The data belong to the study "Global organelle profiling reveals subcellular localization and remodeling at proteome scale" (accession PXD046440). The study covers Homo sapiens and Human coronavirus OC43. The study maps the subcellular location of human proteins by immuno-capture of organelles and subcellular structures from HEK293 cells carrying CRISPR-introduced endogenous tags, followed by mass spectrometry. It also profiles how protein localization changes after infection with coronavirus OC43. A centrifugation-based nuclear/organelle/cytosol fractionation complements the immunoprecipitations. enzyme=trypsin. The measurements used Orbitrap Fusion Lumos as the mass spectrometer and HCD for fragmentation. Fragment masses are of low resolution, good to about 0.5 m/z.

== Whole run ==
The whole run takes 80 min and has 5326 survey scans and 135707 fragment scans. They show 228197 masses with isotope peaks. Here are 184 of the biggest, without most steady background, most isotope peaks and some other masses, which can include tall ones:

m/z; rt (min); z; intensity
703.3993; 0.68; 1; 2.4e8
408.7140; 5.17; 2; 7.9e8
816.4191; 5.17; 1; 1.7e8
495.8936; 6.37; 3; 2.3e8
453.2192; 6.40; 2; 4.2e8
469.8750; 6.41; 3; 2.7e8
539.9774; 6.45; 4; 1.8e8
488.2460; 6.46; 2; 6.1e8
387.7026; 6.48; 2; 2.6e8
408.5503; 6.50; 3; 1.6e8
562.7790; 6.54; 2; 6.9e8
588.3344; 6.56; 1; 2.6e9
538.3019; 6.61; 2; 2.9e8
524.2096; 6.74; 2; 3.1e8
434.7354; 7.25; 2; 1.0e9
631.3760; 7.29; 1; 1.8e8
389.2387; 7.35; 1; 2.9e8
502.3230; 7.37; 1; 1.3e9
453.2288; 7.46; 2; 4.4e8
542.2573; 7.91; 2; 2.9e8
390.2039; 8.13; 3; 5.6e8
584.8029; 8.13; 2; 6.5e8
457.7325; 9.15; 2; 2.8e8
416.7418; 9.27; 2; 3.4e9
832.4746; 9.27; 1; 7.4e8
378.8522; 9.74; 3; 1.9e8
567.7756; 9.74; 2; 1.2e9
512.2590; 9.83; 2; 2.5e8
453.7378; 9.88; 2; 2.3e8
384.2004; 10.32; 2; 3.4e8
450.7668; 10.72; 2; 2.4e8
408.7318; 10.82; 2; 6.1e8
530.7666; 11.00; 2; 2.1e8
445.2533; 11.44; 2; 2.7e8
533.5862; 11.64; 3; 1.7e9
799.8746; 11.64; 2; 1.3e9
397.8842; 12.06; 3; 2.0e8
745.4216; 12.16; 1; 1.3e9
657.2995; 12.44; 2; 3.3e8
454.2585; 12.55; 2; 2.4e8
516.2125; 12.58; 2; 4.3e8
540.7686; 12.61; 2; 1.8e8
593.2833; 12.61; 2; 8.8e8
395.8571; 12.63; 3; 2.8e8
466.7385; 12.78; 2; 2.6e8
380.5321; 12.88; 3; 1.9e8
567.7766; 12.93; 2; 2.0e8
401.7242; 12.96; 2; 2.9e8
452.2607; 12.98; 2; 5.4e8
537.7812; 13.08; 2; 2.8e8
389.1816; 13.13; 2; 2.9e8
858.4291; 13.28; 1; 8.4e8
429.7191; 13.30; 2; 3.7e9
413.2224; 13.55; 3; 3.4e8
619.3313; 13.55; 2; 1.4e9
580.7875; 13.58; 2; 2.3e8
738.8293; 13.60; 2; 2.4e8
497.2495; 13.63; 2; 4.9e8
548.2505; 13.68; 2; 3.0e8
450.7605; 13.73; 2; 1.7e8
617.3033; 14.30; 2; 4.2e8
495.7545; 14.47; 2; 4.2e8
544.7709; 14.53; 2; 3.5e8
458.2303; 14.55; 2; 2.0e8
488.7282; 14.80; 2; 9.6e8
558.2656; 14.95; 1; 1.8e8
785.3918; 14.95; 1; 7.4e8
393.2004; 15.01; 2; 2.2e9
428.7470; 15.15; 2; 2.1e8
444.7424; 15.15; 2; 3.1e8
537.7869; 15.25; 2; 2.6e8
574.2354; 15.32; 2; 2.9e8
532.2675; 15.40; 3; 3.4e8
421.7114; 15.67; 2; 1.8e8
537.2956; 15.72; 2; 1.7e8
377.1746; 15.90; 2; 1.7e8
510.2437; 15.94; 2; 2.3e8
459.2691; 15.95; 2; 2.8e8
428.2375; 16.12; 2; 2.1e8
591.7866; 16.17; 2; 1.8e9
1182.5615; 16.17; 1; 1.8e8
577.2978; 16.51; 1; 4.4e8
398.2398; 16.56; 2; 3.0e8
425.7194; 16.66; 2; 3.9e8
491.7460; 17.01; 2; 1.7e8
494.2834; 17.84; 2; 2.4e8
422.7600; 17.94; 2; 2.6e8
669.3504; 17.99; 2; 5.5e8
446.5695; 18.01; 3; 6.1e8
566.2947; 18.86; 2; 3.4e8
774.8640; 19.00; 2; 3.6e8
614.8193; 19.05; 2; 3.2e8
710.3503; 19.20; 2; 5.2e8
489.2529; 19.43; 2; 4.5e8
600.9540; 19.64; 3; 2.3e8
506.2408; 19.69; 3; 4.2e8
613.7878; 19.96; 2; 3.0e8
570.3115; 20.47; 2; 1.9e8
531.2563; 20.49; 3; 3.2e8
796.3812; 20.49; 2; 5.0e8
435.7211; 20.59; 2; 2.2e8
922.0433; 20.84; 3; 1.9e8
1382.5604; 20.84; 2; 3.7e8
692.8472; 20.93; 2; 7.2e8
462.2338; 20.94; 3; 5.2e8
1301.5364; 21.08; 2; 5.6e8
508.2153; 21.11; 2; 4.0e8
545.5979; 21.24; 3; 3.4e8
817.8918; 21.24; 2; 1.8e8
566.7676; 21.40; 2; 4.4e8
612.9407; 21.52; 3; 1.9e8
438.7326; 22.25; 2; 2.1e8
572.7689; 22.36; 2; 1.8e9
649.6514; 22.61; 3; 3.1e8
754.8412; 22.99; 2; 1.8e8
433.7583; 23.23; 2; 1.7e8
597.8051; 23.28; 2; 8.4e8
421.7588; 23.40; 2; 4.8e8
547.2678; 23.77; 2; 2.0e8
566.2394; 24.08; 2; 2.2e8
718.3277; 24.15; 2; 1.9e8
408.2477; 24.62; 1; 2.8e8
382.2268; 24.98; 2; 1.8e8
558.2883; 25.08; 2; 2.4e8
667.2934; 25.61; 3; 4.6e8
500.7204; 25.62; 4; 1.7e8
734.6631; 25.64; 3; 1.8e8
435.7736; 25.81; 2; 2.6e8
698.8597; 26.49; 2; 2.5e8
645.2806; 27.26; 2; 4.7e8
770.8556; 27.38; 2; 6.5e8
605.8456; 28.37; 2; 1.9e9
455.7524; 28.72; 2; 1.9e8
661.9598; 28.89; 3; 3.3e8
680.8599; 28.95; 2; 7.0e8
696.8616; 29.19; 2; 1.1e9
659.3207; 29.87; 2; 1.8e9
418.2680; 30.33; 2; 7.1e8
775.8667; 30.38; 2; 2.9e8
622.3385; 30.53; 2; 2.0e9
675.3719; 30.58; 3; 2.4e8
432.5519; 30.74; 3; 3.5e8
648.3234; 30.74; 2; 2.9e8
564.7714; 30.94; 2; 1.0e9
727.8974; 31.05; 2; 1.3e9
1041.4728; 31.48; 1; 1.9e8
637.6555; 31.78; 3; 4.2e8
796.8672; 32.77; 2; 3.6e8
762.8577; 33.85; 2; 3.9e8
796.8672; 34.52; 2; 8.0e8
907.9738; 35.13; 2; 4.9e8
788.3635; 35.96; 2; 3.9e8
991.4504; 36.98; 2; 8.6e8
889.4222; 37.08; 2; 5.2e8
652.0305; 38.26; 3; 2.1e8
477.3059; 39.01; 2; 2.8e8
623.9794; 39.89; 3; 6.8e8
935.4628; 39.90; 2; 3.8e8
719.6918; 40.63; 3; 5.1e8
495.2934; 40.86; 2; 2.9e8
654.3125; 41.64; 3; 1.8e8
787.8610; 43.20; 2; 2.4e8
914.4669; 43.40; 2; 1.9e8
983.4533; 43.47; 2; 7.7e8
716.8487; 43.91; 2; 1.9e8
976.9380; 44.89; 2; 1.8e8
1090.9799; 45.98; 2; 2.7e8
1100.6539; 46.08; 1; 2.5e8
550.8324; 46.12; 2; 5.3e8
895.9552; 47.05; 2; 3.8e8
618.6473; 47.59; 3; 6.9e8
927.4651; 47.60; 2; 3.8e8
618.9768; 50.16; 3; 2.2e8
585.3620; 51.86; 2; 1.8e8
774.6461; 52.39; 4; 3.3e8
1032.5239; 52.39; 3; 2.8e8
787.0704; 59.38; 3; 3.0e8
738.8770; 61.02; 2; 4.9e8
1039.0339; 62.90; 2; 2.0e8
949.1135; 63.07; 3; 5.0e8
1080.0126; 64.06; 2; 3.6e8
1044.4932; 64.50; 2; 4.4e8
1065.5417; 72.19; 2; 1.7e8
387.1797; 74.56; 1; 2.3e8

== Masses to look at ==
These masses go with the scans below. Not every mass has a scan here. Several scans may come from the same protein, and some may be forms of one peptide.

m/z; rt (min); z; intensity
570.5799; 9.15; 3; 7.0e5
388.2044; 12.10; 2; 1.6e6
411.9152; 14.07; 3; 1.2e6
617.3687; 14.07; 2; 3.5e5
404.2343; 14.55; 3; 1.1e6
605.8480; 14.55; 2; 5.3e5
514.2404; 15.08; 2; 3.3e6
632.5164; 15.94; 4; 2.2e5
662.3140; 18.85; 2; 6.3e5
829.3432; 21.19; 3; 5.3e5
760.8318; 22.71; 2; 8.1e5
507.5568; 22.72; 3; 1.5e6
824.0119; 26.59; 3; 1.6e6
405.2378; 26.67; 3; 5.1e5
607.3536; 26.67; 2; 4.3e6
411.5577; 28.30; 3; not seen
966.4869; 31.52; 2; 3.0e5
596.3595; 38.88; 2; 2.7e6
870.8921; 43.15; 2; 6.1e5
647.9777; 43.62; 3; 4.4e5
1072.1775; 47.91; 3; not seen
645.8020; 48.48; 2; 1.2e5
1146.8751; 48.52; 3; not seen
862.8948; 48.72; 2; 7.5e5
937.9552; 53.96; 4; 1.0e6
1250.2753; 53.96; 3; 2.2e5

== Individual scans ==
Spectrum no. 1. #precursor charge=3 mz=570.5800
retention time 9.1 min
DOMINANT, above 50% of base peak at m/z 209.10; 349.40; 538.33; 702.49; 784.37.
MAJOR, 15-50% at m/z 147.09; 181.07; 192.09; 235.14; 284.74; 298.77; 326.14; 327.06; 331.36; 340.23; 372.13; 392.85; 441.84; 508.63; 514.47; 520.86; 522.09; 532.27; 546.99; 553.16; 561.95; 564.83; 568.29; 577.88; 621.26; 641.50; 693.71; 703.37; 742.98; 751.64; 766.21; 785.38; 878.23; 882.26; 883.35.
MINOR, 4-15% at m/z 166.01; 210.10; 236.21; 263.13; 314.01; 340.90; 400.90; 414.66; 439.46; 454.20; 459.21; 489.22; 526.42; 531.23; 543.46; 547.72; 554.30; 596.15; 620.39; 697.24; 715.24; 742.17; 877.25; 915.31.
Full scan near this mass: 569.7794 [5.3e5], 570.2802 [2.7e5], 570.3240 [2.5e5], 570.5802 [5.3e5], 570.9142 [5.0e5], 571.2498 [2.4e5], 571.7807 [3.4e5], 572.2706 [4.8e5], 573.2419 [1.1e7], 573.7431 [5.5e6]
Call: unidentified

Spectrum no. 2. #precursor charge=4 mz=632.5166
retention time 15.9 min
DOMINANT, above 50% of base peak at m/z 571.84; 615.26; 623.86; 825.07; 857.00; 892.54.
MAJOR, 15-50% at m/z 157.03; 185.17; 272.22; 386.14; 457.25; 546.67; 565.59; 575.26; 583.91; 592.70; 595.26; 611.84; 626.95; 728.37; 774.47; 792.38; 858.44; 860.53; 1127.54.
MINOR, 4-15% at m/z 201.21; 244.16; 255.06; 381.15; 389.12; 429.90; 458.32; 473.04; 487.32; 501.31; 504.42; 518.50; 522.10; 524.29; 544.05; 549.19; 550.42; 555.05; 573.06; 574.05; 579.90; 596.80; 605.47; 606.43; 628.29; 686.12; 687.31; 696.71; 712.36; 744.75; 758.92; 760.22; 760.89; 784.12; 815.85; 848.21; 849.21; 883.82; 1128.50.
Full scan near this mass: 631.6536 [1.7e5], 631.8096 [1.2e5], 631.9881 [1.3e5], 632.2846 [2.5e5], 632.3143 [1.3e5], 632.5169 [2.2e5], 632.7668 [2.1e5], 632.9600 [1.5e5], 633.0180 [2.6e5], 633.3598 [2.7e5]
Call: (cam)-GSQVTHSSLEMTC(cam)YDSDDANPR
Chance of being right: 30%
Runners-up: GSQVTHSSLEM(cam)TC(cam)YDSDDANPR - 15%; GSQVTH(cam)SSLEMTC(cam)YDSDDANPR - 10%; GSQVTHSSLEMTC(cam)YD(cam)SDDANPR - 10%; something unlisted - 35%
Too few site-determining ions to place the modification firmly.
Protein: Neuron navigator 1 (NAV1, Q8NEY1), if the peptide is right
Assigned peaks for the first candidate: 272.22 -> y(2), 386.14 -> y(3), 457.25 -> y(4), 774.47 -> y(7), 157.03 -> y(1)-H2O, 628.29 -> p-H2O(4+), 458.32 -> y(4) iso1

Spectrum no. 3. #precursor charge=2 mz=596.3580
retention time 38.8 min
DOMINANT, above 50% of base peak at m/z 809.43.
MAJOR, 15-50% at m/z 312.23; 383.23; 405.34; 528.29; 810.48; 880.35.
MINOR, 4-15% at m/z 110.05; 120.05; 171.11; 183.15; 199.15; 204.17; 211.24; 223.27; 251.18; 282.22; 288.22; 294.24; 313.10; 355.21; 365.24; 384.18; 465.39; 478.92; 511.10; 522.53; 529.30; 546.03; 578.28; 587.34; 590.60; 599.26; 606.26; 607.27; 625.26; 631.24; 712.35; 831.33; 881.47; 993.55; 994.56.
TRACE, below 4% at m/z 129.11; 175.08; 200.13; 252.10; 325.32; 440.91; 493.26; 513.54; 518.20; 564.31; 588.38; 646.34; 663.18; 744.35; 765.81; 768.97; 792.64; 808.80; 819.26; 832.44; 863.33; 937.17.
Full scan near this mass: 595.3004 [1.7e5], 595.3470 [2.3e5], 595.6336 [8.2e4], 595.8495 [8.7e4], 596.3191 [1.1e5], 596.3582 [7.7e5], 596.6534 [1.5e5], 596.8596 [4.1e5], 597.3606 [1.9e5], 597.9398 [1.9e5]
Call: TPLAPLAPNLGK
Chance of being right: 99%
Runners-up: none found
Protein: Neuron navigator 1 (NAV1, Q8NEY1)
Assigned peaks: 204.17 -> y(2), 528.29 -> y(5), 599.26 -> y(6), 712.35 -> y(7), 809.43 -> y(8), 405.34 -> y(8)(2+), 880.35 -> y(9), 993.55 -> y(10), 546.03 -> y(11)(2+), 199.15 -> b(2), 312.23 -> b(3), 383.23 -> b(4), 129.11 -> y(1)-H2O, 294.24 -> b(3)-H2O, 365.24 -> b(4)-H2O, 646.34 -> b(7)-H2O, 171.11 -> a(2), 355.21 -> a(4), 587.34 -> p-H2O(2+), 384.18 -> b(4) iso1, 529.30 -> y(5) iso1, 810.48 -> y(8) iso1, 881.47 -> y(9) iso1, 994.56 -> y(10) iso1

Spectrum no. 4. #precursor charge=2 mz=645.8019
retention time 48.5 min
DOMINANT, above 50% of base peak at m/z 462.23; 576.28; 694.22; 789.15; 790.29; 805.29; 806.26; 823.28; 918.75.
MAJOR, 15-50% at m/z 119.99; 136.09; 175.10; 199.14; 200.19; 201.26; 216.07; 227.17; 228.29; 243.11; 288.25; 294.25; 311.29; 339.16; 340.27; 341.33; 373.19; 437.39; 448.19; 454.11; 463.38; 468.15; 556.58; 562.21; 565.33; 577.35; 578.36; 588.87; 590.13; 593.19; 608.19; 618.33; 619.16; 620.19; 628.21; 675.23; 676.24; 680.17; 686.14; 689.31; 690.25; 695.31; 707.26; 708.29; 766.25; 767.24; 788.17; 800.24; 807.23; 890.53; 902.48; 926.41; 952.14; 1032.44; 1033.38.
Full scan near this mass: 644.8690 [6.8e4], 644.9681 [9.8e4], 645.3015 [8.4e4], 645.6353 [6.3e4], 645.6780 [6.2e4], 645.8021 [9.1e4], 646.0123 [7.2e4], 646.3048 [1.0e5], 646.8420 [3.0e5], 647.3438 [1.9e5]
Call: (pyro)-QNLEETMSSLR
Chance of being right: 99%
Runners-up: none found
Protein: Neuron navigator 1 (NAV1, Q8NEY1) (or a close relative)
Assigned peaks: 175.10 -> y(1), 462.23 -> y(4), 593.19 -> y(5), 694.22 -> y(6), 823.28 -> y(7), 590.13 -> y(10)(2+), 339.16 -> b(3), 468.15 -> b(4), 680.17 -> b(6)-H2O, 288.25 -> y(2) or y(5)-H2O(2+), 463.38 -> y(4) iso1, 695.31 -> y(6) iso1

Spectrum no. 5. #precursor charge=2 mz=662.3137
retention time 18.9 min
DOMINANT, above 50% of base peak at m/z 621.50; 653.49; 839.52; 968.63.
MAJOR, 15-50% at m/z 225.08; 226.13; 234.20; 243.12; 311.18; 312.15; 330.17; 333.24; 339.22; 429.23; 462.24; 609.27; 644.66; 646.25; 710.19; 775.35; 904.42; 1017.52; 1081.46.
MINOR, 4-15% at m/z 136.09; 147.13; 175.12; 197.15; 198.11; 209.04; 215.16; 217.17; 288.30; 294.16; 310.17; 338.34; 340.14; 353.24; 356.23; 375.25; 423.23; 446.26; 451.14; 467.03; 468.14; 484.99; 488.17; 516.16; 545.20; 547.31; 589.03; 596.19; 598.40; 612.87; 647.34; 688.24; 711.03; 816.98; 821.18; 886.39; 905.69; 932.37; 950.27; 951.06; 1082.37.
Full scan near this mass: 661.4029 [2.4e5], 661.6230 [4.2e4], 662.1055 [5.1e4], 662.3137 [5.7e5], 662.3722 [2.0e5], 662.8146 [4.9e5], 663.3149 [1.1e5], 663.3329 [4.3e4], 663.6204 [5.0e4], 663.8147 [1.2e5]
Call: QNLEETM(ox)SSLR
Chance of being right: 99%
Runners-up: none found
Protein: Neuron navigator 1 (NAV1, Q8NEY1) (or a close relative)
Assigned peaks: 175.12 -> y(1), 288.30 -> y(2), 375.25 -> y(3), 462.24 -> y(4), 609.27 -> y(5), 710.19 -> y(6), 839.52 -> y(7), 968.63 -> y(8), 1081.46 -> y(9), 598.40 -> y(10)(2+), 243.12 -> b(2), 356.23 -> b(3), 225.08 -> b(2)-H2O, 226.13 -> b(2)-NH3, 339.22 -> b(3)-NH3, 468.14 -> b(4)-NH3, 596.19 -> b(5)-H2O, 932.37 -> b(8)-NH3, 215.16 -> a(2), 653.49 -> p-H2O(2+), 711.03 -> y(6) iso1, 1082.37 -> y(9) iso1

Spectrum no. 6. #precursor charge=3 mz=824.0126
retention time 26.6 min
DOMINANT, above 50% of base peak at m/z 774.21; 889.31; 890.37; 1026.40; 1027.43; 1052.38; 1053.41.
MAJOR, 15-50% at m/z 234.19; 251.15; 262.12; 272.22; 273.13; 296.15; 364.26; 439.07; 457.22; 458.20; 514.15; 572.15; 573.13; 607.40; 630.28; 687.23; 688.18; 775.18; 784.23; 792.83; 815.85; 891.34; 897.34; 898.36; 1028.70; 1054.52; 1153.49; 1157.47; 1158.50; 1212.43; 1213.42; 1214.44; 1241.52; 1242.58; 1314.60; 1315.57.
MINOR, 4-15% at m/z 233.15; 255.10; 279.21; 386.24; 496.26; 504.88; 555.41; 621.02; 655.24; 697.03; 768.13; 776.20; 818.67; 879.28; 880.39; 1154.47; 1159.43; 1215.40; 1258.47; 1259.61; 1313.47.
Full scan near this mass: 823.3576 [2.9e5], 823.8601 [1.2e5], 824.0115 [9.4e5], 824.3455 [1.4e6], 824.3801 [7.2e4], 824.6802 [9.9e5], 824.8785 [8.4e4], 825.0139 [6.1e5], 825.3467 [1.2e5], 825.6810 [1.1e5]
Call: GSQVTHSSLEMTC(cam)YDSDDANPR
Chance of being right: 99%
Runners-up: none found
Protein: Neuron navigator 1 (NAV1, Q8NEY1)
Assigned peaks: 272.22 -> y(2), 386.24 -> y(3), 457.22 -> y(4), 572.15 -> y(5), 687.23 -> y(6), 774.21 -> y(7), 889.31 -> y(8), 1052.38 -> y(9), 1212.43 -> y(10), 1313.47 -> y(11), 784.23 -> b(8), 897.34 -> b(9), 1026.40 -> b(10), 1157.47 -> b(11), 1258.47 -> b(12), 630.28 -> b(12)(2+), 880.39 -> b(9)-NH3, 1241.52 -> b(12)-NH3, 255.10 -> b(3)-H2O or y(2)-NH3, 688.18 -> y(6) iso1, 890.37 -> y(8) iso1, 1027.43 -> b(10) iso1

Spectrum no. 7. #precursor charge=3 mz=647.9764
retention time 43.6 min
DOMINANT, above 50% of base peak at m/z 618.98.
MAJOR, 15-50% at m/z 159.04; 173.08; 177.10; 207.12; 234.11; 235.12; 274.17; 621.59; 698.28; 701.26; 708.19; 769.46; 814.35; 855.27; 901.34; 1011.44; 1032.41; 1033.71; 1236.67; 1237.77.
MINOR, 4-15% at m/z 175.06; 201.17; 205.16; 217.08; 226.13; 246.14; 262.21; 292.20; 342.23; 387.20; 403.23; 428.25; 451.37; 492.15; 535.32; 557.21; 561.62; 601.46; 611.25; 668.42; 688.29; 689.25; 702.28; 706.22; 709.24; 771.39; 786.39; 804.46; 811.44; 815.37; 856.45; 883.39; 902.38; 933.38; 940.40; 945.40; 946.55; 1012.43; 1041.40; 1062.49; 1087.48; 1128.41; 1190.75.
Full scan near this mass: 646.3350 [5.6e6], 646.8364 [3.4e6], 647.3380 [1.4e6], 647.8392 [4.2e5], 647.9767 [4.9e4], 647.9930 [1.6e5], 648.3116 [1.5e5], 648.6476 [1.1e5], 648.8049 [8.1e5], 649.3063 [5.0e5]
Call: RSLAESGLSWFSESEEK
Chance of being right: 99%
Runners-up: none found
Protein: Neuron navigator 1 (NAV1, Q8NEY1)
Assigned peaks: 492.15 -> y(4), 708.19 -> y(6), 855.27 -> y(7), 1041.40 -> y(8), 1128.41 -> y(9), 621.59 -> y(10)(2+), 557.21 -> b(5), 701.26 -> b(7), 814.35 -> b(8), 901.34 -> b(9), 451.37 -> b(9)(2+), 1087.48 -> b(10), 769.46 -> b(14)(2+), 387.20 -> y(3)-H2O, 226.13 -> b(2)-H2O, 883.39 -> b(9)-H2O, 535.32 -> b(10)-H2O(2+), 159.04 -> imm(W), 702.28 -> b(7) iso1, 709.24 -> y(6) iso1, 815.37 -> b(8) iso1, 856.45 -> y(7) iso1, 902.38 -> b(9) iso1

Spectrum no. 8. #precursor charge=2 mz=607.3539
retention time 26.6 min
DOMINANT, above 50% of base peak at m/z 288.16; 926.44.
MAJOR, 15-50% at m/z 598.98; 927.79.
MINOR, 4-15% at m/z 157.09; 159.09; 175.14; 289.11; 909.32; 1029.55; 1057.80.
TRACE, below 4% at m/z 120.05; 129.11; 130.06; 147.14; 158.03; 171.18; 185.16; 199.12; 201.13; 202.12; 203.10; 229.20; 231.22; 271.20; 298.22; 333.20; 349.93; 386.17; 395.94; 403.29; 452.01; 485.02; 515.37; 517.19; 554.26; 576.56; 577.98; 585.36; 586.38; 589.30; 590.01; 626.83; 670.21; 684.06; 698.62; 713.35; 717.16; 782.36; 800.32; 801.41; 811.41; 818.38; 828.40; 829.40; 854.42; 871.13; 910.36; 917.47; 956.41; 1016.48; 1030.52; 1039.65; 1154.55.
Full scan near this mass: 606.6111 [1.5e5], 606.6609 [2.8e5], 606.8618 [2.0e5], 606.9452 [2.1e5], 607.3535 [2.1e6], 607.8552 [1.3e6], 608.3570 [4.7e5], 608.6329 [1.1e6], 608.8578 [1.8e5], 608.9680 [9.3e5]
Call: RTVQNVLDLR
Chance of being right: 99%
Runners-up: none found
Protein: Neuron navigator 1 (NAV1, Q8NEY1)
Assigned peaks: 175.14 -> y(1), 288.16 -> y(2), 956.41 -> y(8), 698.62 -> b(6), 811.41 -> b(7), 926.44 -> b(8), 157.09 -> y(1)-H2O, 271.20 -> y(2)-NH3, 129.11 -> a(1)

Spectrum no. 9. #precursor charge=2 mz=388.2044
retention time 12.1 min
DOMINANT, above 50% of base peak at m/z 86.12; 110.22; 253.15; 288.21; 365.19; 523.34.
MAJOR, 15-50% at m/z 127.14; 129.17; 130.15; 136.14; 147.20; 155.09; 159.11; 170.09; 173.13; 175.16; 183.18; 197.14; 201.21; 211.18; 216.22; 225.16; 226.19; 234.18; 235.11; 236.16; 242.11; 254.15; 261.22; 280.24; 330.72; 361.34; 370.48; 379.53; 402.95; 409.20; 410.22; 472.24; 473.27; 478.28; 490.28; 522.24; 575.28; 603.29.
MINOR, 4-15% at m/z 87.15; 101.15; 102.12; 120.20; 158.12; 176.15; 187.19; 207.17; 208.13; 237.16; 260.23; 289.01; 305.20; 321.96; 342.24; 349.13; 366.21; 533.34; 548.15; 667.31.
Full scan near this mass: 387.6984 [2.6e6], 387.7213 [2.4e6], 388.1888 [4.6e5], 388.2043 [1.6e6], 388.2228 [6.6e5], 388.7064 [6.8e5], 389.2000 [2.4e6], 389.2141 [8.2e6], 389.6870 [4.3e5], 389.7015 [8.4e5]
Call: EAPLMSK
Chance of being right: 99%
Runners-up: none found
Protein: Neuron navigator 1 (NAV1, Q8NEY1)
Assigned peaks: 147.20 -> y(1), 234.18 -> y(2), 365.19 -> y(3), 478.28 -> y(4), 575.28 -> y(5), 288.21 -> y(5)(2+), 201.21 -> b(2), 129.17 -> y(1)-H2O, 183.18 -> b(2)-H2O, 280.24 -> b(3)-H2O, 102.12 -> a(1), 173.13 -> a(2), 379.53 -> p-H2O(2+), 86.12 -> imm(L/I), 366.21 -> y(3) iso1

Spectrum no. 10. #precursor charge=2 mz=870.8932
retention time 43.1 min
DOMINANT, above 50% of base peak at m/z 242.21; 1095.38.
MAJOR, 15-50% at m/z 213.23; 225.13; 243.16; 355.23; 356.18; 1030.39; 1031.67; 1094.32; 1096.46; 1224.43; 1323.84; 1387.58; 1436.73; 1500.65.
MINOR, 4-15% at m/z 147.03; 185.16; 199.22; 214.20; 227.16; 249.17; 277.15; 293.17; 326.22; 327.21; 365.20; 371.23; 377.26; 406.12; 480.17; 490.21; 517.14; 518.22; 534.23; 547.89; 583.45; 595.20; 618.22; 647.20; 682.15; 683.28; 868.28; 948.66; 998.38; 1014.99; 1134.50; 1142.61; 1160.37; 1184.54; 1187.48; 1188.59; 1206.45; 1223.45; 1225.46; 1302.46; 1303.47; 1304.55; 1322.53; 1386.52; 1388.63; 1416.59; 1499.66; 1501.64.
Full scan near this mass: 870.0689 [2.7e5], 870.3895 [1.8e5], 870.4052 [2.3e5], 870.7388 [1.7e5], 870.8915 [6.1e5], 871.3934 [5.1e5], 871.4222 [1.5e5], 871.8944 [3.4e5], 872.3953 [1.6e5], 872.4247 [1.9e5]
Call: LQLYEPEWSDDM(ox)AK
Chance of being right: 99%
Runners-up: none found
Protein: Neuron navigator 1 (NAV1, Q8NEY1)
Assigned peaks: 147.03 -> y(1), 365.20 -> y(3), 480.17 -> y(4), 595.20 -> y(5), 682.15 -> y(6), 868.28 -> y(7), 1094.32 -> y(9), 547.89 -> y(9)(2+), 1223.45 -> y(10), 1386.52 -> y(11), 1499.66 -> y(12), 242.21 -> b(2), 355.23 -> b(3), 518.22 -> b(4), 647.20 -> b(5), 1206.45 -> y(10)-NH3, 225.13 -> b(2)-NH3

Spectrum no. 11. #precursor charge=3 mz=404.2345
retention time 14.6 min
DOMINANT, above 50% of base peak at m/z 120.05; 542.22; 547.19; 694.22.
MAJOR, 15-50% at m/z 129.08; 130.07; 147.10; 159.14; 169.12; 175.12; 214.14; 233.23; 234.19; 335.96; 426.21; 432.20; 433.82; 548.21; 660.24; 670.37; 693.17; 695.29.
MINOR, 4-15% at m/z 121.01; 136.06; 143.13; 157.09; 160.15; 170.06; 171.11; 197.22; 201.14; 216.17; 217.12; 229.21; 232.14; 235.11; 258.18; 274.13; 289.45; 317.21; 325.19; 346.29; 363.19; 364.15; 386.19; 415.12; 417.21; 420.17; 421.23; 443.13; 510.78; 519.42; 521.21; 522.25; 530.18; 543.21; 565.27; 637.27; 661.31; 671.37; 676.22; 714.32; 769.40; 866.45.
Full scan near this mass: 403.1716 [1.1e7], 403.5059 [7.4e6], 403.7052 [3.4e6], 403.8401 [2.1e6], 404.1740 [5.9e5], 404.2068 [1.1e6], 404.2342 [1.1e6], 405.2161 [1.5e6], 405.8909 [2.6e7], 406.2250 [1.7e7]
Call: SSGIPVKPVNGR
Chance of being right: 99%
Runners-up: none found
Protein: Neuron navigator 1 (NAV1, Q8NEY1)
Assigned peaks: 542.22 -> y(5), 670.37 -> y(6), 335.96 -> y(6)(2+), 769.40 -> y(7), 866.45 -> y(8), 433.82 -> y(8)(2+), 147.10 -> a(2), 175.12 -> y(1) or b(2), 214.14 -> y(2)-H2O or b(3)-H2O, 232.14 -> y(2) or b(3), 543.21 -> y(5) iso1, 671.37 -> y(6) iso1

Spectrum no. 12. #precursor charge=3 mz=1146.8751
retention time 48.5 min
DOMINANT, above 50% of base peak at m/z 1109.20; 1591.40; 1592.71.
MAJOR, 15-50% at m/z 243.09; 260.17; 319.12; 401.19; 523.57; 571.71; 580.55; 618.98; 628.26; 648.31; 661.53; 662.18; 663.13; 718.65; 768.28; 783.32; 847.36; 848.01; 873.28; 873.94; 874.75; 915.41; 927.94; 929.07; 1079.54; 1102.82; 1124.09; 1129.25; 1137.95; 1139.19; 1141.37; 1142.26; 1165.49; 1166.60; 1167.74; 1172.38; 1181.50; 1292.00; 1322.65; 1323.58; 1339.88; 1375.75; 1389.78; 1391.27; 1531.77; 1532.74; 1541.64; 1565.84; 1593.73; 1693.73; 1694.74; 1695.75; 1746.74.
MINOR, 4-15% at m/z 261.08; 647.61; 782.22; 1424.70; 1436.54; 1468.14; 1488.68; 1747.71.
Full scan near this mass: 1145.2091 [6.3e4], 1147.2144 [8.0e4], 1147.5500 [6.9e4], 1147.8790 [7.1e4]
Call: DERPHFYTLYLEEPDSSGHSYGPVSSEVIK
Chance of being right: 90%
Runners-up: none found
Protein: Ectonucleotide pyrophosphatase/phosphodiesterase family member 1 (ENPP1, P22413)
Assigned peaks: 260.17 -> y(2), 662.18 -> y(6), 915.41 -> y(9), 1165.49 -> y(11), 873.28 -> y(17)(2+), 401.19 -> b(3), 782.22 -> b(6), 523.57 -> b(8)(2+), 580.55 -> b(9)(2+), 1322.65 -> b(10), 718.65 -> b(11)(2+), 783.32 -> b(12)(2+), 1693.73 -> b(13), 847.36 -> b(13)(2+), 1137.95 -> b(19)(2+), 1181.50 -> b(20)(2+), 1339.88 -> b(23)(2+), 243.09 -> y(2)-NH3, 1531.77 -> b(27)-H2O(2+)

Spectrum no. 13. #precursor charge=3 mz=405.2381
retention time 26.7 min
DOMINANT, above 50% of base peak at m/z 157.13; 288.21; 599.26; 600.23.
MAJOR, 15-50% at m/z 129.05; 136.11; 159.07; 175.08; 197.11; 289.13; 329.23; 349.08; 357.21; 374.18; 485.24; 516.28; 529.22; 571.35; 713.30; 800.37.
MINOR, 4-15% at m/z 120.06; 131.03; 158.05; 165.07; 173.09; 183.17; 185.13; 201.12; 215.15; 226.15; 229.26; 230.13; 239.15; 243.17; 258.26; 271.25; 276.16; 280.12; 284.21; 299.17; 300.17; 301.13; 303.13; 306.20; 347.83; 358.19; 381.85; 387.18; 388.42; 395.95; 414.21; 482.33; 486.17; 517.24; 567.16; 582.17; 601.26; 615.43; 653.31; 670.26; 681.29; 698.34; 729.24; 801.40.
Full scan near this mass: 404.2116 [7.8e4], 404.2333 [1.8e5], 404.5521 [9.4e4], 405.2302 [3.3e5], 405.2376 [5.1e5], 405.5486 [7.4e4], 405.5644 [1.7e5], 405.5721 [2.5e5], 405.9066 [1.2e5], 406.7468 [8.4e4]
The same neutral mass as scan 8, at another charge and at about the same time. Shared peaks include scan 8's b(6), y(1) and y(2).
Call: RTVQNVLDLR
Chance of being right: 99%
Runners-up: none found
Protein: Neuron navigator 1 (NAV1, Q8NEY1)
Assigned peaks: 175.08 -> y(1), 288.21 -> y(2), 516.28 -> y(4), 615.43 -> y(5), 529.22 -> y(9)(2+), 258.26 -> b(2), 357.21 -> b(3), 485.24 -> b(4), 243.17 -> b(4)(2+), 599.26 -> b(5), 300.17 -> b(5)(2+), 698.34 -> b(6), 157.13 -> y(1)-H2O, 299.17 -> y(5)-H2O(2+), 681.29 -> b(6)-NH3, 129.05 -> a(1), 230.13 -> a(2), 329.23 -> a(3), 358.19 -> b(3) iso1, 486.17 -> b(4) iso1, 517.24 -> y(4) iso1

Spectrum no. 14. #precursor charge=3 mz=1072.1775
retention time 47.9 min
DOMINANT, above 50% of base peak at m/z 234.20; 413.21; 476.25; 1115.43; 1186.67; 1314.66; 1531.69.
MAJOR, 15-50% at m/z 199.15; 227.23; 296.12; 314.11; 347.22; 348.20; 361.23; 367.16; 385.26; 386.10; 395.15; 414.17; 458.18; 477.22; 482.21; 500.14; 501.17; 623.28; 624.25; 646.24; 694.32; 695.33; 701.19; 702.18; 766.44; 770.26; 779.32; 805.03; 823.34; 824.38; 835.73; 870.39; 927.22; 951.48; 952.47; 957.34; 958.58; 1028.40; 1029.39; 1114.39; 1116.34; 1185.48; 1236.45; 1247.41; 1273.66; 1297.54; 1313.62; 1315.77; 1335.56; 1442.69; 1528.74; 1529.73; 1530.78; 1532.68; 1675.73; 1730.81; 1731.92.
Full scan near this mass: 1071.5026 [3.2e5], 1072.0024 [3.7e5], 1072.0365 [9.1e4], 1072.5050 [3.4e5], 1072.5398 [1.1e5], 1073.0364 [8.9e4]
Call: SGSFRDPTDDVHGSVLSLASSASSTYSSQIR
Chance of being right: 90%
Runners-up: none found
Protein: a variant or close relative of Neuron navigator 1 (NAV1, Q8NEY1)
Assigned peaks: 296.12 -> y(5)(2+), 1028.40 -> y(9), 1186.67 -> y(11), 1273.66 -> y(12), 951.48 -> y(19)(2+), 482.21 -> b(9)(2+), 1314.66 -> b(12), 779.32 -> b(15)(2+), 835.73 -> b(16)(2+), 361.23 -> b(4)-H2O, 1297.54 -> b(12)-NH3, 927.22 -> b(18)-H2O(2+), 1315.77 -> b(12) iso1

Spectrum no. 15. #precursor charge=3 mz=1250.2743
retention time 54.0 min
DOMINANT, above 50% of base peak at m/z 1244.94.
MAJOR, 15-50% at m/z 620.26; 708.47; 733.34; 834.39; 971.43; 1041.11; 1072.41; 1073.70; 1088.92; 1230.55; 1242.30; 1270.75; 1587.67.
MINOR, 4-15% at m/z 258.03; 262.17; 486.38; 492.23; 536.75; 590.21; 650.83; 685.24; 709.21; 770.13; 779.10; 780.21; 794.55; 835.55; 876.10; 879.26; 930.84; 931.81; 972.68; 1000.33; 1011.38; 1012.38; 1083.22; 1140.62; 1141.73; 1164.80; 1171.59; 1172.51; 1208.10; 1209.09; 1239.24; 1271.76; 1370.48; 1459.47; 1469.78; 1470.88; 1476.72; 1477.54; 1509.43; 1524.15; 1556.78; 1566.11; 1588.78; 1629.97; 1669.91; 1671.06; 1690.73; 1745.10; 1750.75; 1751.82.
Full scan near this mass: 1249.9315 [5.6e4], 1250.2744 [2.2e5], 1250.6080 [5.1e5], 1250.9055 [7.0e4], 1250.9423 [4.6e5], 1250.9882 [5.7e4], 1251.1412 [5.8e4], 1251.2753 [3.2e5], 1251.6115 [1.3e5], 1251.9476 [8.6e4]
Call: AGELDQALGRPFTLSISNQYGDDEVTHTLQTESR
Chance of being right: 99%
Runners-up: none found
Protein: Rhotekin (RTKN, Q9BST9)
Assigned peaks: 262.17 -> y(2), 492.23 -> y(4), 620.26 -> y(5), 733.34 -> y(6), 834.39 -> y(7), 971.43 -> y(8), 486.38 -> y(8)(2+), 1072.41 -> y(9), 536.75 -> y(9)(2+), 1171.59 -> y(10), 650.83 -> y(11)(2+), 708.47 -> y(12)(2+), 1587.67 -> y(14), 794.55 -> y(14)(2+), 1750.75 -> y(15), 876.10 -> y(15)(2+), 1140.62 -> y(20)(2+), 1164.80 -> y(31)(3+), 258.03 -> b(3), 685.24 -> b(7), 1011.38 -> b(10), 1469.78 -> b(14), 1556.78 -> b(15), 779.10 -> b(15)(2+), 1669.91 -> b(16), 879.26 -> b(17)(2+), 972.68 -> b(27)(3+), 1000.33 -> b(19)(2+) or b(28)-H2O(3+), 1012.38 -> b(10) iso1, 1172.51 -> y(10) iso1, 1470.88 -> b(14) iso1, 1588.78 -> y(14) iso1, 1671.06 -> b(16) iso1, 1751.82 -> y(15) iso1

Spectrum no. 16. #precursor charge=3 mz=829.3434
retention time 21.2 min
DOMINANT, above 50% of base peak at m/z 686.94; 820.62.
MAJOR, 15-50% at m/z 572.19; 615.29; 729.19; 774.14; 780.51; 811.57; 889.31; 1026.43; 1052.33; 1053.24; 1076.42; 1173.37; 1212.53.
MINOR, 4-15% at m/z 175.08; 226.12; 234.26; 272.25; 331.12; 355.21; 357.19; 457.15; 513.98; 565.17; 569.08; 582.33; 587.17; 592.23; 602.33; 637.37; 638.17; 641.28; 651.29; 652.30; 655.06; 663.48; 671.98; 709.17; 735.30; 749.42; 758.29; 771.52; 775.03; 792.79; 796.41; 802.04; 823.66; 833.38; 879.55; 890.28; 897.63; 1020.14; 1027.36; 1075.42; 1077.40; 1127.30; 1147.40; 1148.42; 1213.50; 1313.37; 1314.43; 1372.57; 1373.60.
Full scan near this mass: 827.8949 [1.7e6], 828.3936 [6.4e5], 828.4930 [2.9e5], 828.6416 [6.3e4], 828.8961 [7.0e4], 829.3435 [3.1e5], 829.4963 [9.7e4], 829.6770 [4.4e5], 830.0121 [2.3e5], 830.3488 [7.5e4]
Compared with scan 6, this peptide measures about 15.99 Da heavier. Recurring here: scan 6's y(4), y(5), y(6), y(7), y(8), y(9), y(10) and y(11). Moved by the same mass: that scan's b(11) to 1173.37.
Call: GSQVTHSSLEM(ox)TC(cam)YDSDDANPR
Chance of being right: 98%
Runners-up: none found
Protein: Neuron navigator 1 (NAV1, Q8NEY1)
Assigned peaks: 175.08 -> y(1), 272.25 -> y(2), 457.15 -> y(4), 572.19 -> y(5), 686.94 -> y(6), 774.14 -> y(7), 889.31 -> y(8), 1052.33 -> y(9), 1212.53 -> y(10), 1313.37 -> y(11), 671.98 -> y(17)(3+), 1026.43 -> b(10), 513.98 -> b(10)(2+), 1173.37 -> b(11), 587.17 -> b(11)(2+), 355.21 -> b(4)-NH3, 592.23 -> b(6)-H2O, 1147.40 -> b(21)-H2O(2+), 709.17 -> b(13)-NH3(2+) or b(13)-H2O(2+), 775.03 -> y(7) iso1, 890.28 -> y(8) iso1, 1027.36 -> b(10) iso1, 1053.24 -> y(9) iso1, 1213.50 -> y(10) iso1, 1314.43 -> y(11) iso1

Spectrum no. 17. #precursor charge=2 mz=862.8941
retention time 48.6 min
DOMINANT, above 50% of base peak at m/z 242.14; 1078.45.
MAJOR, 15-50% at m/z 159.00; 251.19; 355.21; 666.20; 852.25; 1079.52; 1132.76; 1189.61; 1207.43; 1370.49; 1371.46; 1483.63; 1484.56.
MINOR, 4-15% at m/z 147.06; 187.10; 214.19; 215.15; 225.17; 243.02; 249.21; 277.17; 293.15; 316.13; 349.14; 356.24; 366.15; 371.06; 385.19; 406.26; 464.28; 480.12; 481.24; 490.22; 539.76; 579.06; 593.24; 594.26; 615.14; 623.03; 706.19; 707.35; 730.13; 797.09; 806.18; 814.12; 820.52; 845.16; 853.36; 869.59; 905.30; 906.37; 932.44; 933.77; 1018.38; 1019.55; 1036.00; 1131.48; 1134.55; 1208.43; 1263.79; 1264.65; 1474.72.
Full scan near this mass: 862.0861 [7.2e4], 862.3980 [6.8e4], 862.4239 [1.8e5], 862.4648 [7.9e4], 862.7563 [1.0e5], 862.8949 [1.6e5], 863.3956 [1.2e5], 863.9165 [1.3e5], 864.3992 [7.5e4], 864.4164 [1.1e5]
Against scan 10, the neutral mass is about 16.00 Da lighter. Recurring here: scan 10's b(2), b(3) and y(1). Shifted by that mass: scan 10's y(3) to 349.14, y(4) to 464.28, y(5) to 579.06, y(6) to 666.20, y(7) to 852.25.
Call: LQLYEPEWSDDMAK
Chance of being right: 99%
Runners-up: none found
Protein: Neuron navigator 1 (NAV1, Q8NEY1)
Assigned peaks: 147.06 -> y(1), 349.14 -> y(3), 464.28 -> y(4), 579.06 -> y(5), 666.20 -> y(6), 852.25 -> y(7), 1078.45 -> y(9), 539.76 -> y(9)(2+), 1207.43 -> y(10), 1370.49 -> y(11), 1483.63 -> y(12), 242.14 -> b(2), 355.21 -> b(3), 225.17 -> b(2)-NH3, 214.19 -> a(2), 490.22 -> a(4), 159.00 -> imm(W), 356.24 -> b(3) iso1, 853.36 -> y(7) iso1, 1079.52 -> y(9) iso1, 1208.43 -> y(10) iso1, 1371.46 -> y(11) iso1, 1484.56 -> y(12) iso1

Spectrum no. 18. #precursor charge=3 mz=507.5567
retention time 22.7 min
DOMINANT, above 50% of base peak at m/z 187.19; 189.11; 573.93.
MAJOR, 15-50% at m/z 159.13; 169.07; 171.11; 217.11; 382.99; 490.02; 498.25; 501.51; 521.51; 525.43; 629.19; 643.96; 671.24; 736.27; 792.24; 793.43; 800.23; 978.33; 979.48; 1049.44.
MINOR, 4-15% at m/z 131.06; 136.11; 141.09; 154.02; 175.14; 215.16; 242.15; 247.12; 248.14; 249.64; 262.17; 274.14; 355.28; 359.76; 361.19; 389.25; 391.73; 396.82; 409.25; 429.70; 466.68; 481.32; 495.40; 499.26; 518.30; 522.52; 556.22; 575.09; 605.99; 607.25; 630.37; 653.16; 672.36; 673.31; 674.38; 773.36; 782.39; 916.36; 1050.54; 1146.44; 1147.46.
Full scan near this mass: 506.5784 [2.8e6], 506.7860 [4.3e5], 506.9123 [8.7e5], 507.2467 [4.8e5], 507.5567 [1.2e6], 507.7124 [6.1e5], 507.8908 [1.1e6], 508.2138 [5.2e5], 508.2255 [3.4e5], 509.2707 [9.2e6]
Call: SEGTPAWYMHGER
Chance of being right: 99%
Runners-up: none found
Protein: Neuron navigator 1 (NAV1, Q8NEY1)
Assigned peaks: 175.14 -> y(1), 361.19 -> y(3), 498.25 -> y(4), 249.64 -> y(4)(2+), 629.19 -> y(5), 792.24 -> y(6), 396.82 -> y(6)(2+), 978.33 -> y(7), 490.02 -> y(7)(2+), 1049.44 -> y(8), 525.43 -> y(8)(2+), 1146.44 -> y(9), 573.93 -> y(9)(2+), 382.99 -> y(9)(3+), 653.16 -> y(11)(2+), 217.11 -> b(2), 274.14 -> b(3), 643.96 -> y(11)-H2O(2+), 189.11 -> a(2), 501.51 -> p-H2O(3+), 136.11 -> imm(Y), 159.13 -> imm(W), 499.26 -> y(4) iso1, 630.37 -> y(5) iso1, 793.43 -> y(6) iso1, 979.48 -> y(7) iso1, 1050.54 -> y(8) iso1, 1147.46 -> y(9) iso1

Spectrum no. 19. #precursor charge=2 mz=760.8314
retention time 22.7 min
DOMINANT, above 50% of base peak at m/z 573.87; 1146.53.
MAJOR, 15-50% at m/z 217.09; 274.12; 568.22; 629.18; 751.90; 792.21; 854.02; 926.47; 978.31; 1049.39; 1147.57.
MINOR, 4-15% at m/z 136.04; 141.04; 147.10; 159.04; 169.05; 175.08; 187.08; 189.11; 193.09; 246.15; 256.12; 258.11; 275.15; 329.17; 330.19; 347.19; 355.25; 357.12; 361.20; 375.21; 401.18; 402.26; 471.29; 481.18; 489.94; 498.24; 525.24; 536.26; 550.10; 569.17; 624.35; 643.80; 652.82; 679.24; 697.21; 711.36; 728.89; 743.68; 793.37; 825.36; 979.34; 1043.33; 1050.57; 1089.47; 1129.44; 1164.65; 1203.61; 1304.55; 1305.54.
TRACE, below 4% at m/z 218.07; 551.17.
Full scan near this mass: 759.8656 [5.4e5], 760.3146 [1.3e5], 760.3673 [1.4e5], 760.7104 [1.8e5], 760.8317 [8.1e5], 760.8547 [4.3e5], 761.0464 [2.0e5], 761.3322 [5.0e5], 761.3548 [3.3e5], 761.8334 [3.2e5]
Same neutral mass as scan 18, at another charge and at about the same time. Shared peaks include that scan's y(5), y(6), y(7), y(7)(2+), y(8), y(9), y(9)(2+) and y(11)(2+).
Call: SEGTPAWYMHGER
Chance of being right: 99%
Runners-up: none found
Protein: Neuron navigator 1 (NAV1, Q8NEY1)
Assigned peaks: 175.08 -> y(1), 361.20 -> y(3), 498.24 -> y(4), 629.18 -> y(5), 792.21 -> y(6), 978.31 -> y(7), 489.94 -> y(7)(2+), 1049.39 -> y(8), 1146.53 -> y(9), 573.87 -> y(9)(2+), 624.35 -> y(10)(2+), 1304.55 -> y(11), 652.82 -> y(11)(2+), 217.09 -> b(2), 274.12 -> b(3), 375.21 -> b(4), 481.18 -> y(4)-NH3, 1129.44 -> y(9)-NH3, 643.80 -> y(11)-H2O(2+), 256.12 -> b(3)-H2O, 357.12 -> b(4)-H2O, 711.36 -> b(7)-H2O, 189.11 -> a(2), 246.15 -> a(3), 347.19 -> a(4), 525.24 -> b(6)-H2O or y(8)(2+), 751.90 -> p-H2O(2+), 136.04 -> imm(Y), 159.04 -> imm(W), 793.37 -> y(6) iso1, 979.34 -> y(7) iso1, 1050.57 -> y(8) iso1, 1147.57 -> y(9) iso1, 1305.54 -> y(11) iso1

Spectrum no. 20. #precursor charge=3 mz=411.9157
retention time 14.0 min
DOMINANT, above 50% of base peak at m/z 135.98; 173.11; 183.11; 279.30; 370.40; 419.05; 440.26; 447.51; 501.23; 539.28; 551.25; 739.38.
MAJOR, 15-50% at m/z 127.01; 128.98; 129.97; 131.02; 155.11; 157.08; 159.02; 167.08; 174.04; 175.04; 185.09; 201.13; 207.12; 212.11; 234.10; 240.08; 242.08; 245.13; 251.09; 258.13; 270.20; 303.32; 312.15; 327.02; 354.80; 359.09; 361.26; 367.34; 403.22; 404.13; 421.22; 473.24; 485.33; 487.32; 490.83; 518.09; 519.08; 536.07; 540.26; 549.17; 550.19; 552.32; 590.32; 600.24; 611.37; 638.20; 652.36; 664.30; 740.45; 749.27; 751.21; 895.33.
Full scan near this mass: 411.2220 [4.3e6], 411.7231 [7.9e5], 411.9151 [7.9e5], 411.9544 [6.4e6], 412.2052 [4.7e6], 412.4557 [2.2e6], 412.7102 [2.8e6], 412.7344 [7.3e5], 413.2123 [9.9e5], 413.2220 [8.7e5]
Call: KPISLGHPGSLK
Chance of being right: 95%
Runners-up: none found
Protein: Neuron navigator 1 (NAV1, Q8NEY1)
Assigned peaks: 404.13 -> y(4), 501.23 -> y(5), 251.09 -> y(5)(2+), 638.20 -> y(6), 895.33 -> y(9), 539.28 -> b(5), 367.34 -> b(7)(2+), 128.98 -> y(1)-H2O, 242.08 -> y(2)-H2O, 270.20 -> b(5)(2+) or y(8)(3+), 540.26 -> b(5) iso1

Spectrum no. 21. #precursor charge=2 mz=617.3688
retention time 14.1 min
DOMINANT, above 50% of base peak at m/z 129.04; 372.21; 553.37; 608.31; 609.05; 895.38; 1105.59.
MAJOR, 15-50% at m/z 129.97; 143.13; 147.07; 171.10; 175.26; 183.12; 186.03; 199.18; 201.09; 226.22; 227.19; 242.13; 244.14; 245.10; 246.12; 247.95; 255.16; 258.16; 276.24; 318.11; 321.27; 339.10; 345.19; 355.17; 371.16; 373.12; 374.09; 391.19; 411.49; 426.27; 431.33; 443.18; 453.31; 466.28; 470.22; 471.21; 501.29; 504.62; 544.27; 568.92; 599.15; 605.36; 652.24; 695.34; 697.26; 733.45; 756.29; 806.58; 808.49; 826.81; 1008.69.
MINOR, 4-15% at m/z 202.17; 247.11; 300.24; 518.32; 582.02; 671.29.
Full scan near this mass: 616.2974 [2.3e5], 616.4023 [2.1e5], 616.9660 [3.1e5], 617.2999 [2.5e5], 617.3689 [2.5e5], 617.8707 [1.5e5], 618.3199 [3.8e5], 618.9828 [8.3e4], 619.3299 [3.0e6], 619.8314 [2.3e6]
Call: KPISLGHPGSLK
Chance of being right: 99%
Runners-up: none found
Protein: Neuron navigator 1 (NAV1, Q8NEY1)
Assigned peaks: 147.07 -> y(1), 501.29 -> y(5), 695.34 -> y(7), 808.49 -> y(8), 895.38 -> y(9), 1008.69 -> y(10), 1105.59 -> y(11), 553.37 -> y(11)(2+), 226.22 -> b(2), 339.10 -> b(3), 426.27 -> b(4), 733.45 -> b(7), 129.04 -> y(1)-H2O, 242.13 -> y(2)-H2O, 321.27 -> b(3)-H2O, 544.27 -> b(11)(2+) or y(11)-H2O(2+), 608.31 -> p-H2O(2+)

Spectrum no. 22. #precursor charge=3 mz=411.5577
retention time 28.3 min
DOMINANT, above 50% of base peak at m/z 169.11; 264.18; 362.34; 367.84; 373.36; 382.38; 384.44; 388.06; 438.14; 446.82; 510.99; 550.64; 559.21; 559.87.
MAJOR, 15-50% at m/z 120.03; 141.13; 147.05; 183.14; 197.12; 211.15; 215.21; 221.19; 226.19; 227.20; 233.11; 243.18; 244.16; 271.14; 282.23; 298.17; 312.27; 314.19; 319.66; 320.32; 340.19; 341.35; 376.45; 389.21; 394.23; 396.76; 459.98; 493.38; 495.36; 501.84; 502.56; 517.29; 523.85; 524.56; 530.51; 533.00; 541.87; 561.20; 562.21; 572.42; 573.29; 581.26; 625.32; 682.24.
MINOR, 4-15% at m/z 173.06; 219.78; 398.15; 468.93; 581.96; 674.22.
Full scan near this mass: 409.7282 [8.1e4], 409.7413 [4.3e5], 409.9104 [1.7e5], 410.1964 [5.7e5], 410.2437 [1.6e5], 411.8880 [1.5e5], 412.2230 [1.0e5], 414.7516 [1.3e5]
Call: (pyro)-QTPQASKPPAPK
Chance of being right: 75%
Runners-up: something unlisted - 25%
Protein: Oxidation resistance protein 1 (OXR1, Q8N573), if the peptide is right
Assigned peaks: 147.05 -> y(1), 319.66 -> y(6)(2+), 398.15 -> y(8)(2+), 510.99 -> y(10)(2+), 561.20 -> y(11)(2+), 438.14 -> b(4), 459.98 -> b(9)(2+), 495.36 -> b(10)(2+), 226.19 -> y(2)-H2O, 394.23 -> y(4)-H2O, 282.23 -> a(3)

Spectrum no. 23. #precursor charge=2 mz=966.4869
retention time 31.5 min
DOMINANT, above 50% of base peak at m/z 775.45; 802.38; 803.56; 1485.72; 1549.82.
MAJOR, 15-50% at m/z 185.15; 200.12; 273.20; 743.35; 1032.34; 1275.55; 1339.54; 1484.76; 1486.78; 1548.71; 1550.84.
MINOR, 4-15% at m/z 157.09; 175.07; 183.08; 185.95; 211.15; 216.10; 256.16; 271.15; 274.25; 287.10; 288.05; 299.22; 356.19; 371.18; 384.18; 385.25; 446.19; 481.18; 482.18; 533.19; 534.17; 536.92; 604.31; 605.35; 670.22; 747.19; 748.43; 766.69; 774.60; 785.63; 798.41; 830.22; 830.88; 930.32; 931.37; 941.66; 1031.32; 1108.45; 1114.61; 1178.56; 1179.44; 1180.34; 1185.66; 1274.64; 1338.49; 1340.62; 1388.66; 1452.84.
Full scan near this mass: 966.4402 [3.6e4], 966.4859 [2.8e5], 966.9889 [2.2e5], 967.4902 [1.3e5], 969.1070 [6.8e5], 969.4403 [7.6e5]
Call: LAAQPLC(cam)M(ox)TQPTASGTLR
Chance of being right: 99%
Runners-up: none found
Protein: Rhotekin (RTKN, Q9BST9)
Assigned peaks: 175.07 -> y(1), 446.19 -> y(4), 533.19 -> y(5), 604.31 -> y(6), 802.38 -> y(8), 1178.56 -> y(11), 1338.49 -> y(12), 1548.71 -> y(14), 185.15 -> b(2), 256.16 -> b(3), 384.18 -> b(4), 481.18 -> b(5), 271.15 -> y(2)-NH3, 371.18 -> y(3)-H2O, 356.19 -> a(4), 157.09 -> a(2) or y(1)-H2O, 534.17 -> y(5) iso1, 605.35 -> y(6) iso1, 1179.44 -> y(11) iso1

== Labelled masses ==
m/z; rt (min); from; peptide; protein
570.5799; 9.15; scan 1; no label; -
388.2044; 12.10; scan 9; EAPLMSK; NAV1
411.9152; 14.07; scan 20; KPISLGHPGSLK; NAV1
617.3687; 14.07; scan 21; KPISLGHPGSLK; NAV1
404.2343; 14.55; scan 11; SSGIPVKPVNGR; NAV1
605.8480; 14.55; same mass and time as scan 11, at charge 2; SSGIPVKPVNGR; NAV1
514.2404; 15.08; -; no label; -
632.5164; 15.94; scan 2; (cam)-GSQVTHSSLEMTC(cam)YDSDDANPR (only a guess); NAV1, if the peptide is right
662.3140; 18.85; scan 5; QNLEETM(ox)SSLR; NAV1 (or a close relative)
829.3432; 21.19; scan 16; GSQVTHSSLEM(ox)TC(cam)YDSDDANPR; NAV1
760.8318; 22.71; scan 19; SEGTPAWYMHGER; NAV1
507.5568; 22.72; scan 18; SEGTPAWYMHGER; NAV1
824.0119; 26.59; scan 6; GSQVTHSSLEMTC(cam)YDSDDANPR; NAV1
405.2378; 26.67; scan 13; RTVQNVLDLR; NAV1
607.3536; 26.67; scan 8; RTVQNVLDLR; NAV1
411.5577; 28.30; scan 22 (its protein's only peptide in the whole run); (pyro)-QTPQASKPPAPK (uncertain); OXR1, if the peptide is right (rests on one peptide)
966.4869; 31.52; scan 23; LAAQPLC(cam)M(ox)TQPTASGTLR; RTKN
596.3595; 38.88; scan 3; TPLAPLAPNLGK; NAV1
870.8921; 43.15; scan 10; LQLYEPEWSDDM(ox)AK; NAV1
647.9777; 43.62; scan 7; RSLAESGLSWFSESEEK; NAV1
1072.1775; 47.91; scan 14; SGSFRDPTDDVHGSVLSLASSASSTYSSQIR; a variant or close relative of NAV1
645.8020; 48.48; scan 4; (pyro)-QNLEETMSSLR; NAV1 (or a close relative)
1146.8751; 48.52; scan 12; DERPHFYTLYLEEPDSSGHSYGPVSSEVIK; ENPP1
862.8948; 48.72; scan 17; LQLYEPEWSDDMAK; NAV1
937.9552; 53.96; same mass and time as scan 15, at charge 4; AGELDQALGRPFTLSISNQYGDDEVTHTLQTESR; RTKN
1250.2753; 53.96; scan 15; AGELDQALGRPFTLSISNQYGDDEVTHTLQTESR; RTKN

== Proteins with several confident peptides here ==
- Scans 3, 4, 5, 6, 7, 8, 9, 10, 11, 13, 14, 16, 17, 18, 19, 20 and 21: 11 peptides of Neuron navigator 1 (NAV1, Q8NEY1) or of its close relatives. Scan 2 may belong here too.
- Scans 15 and 23: 2 peptides of Rhotekin (RTKN, Q9BST9). These scans cover residues 300-317 and 368-401 of its 563 residues.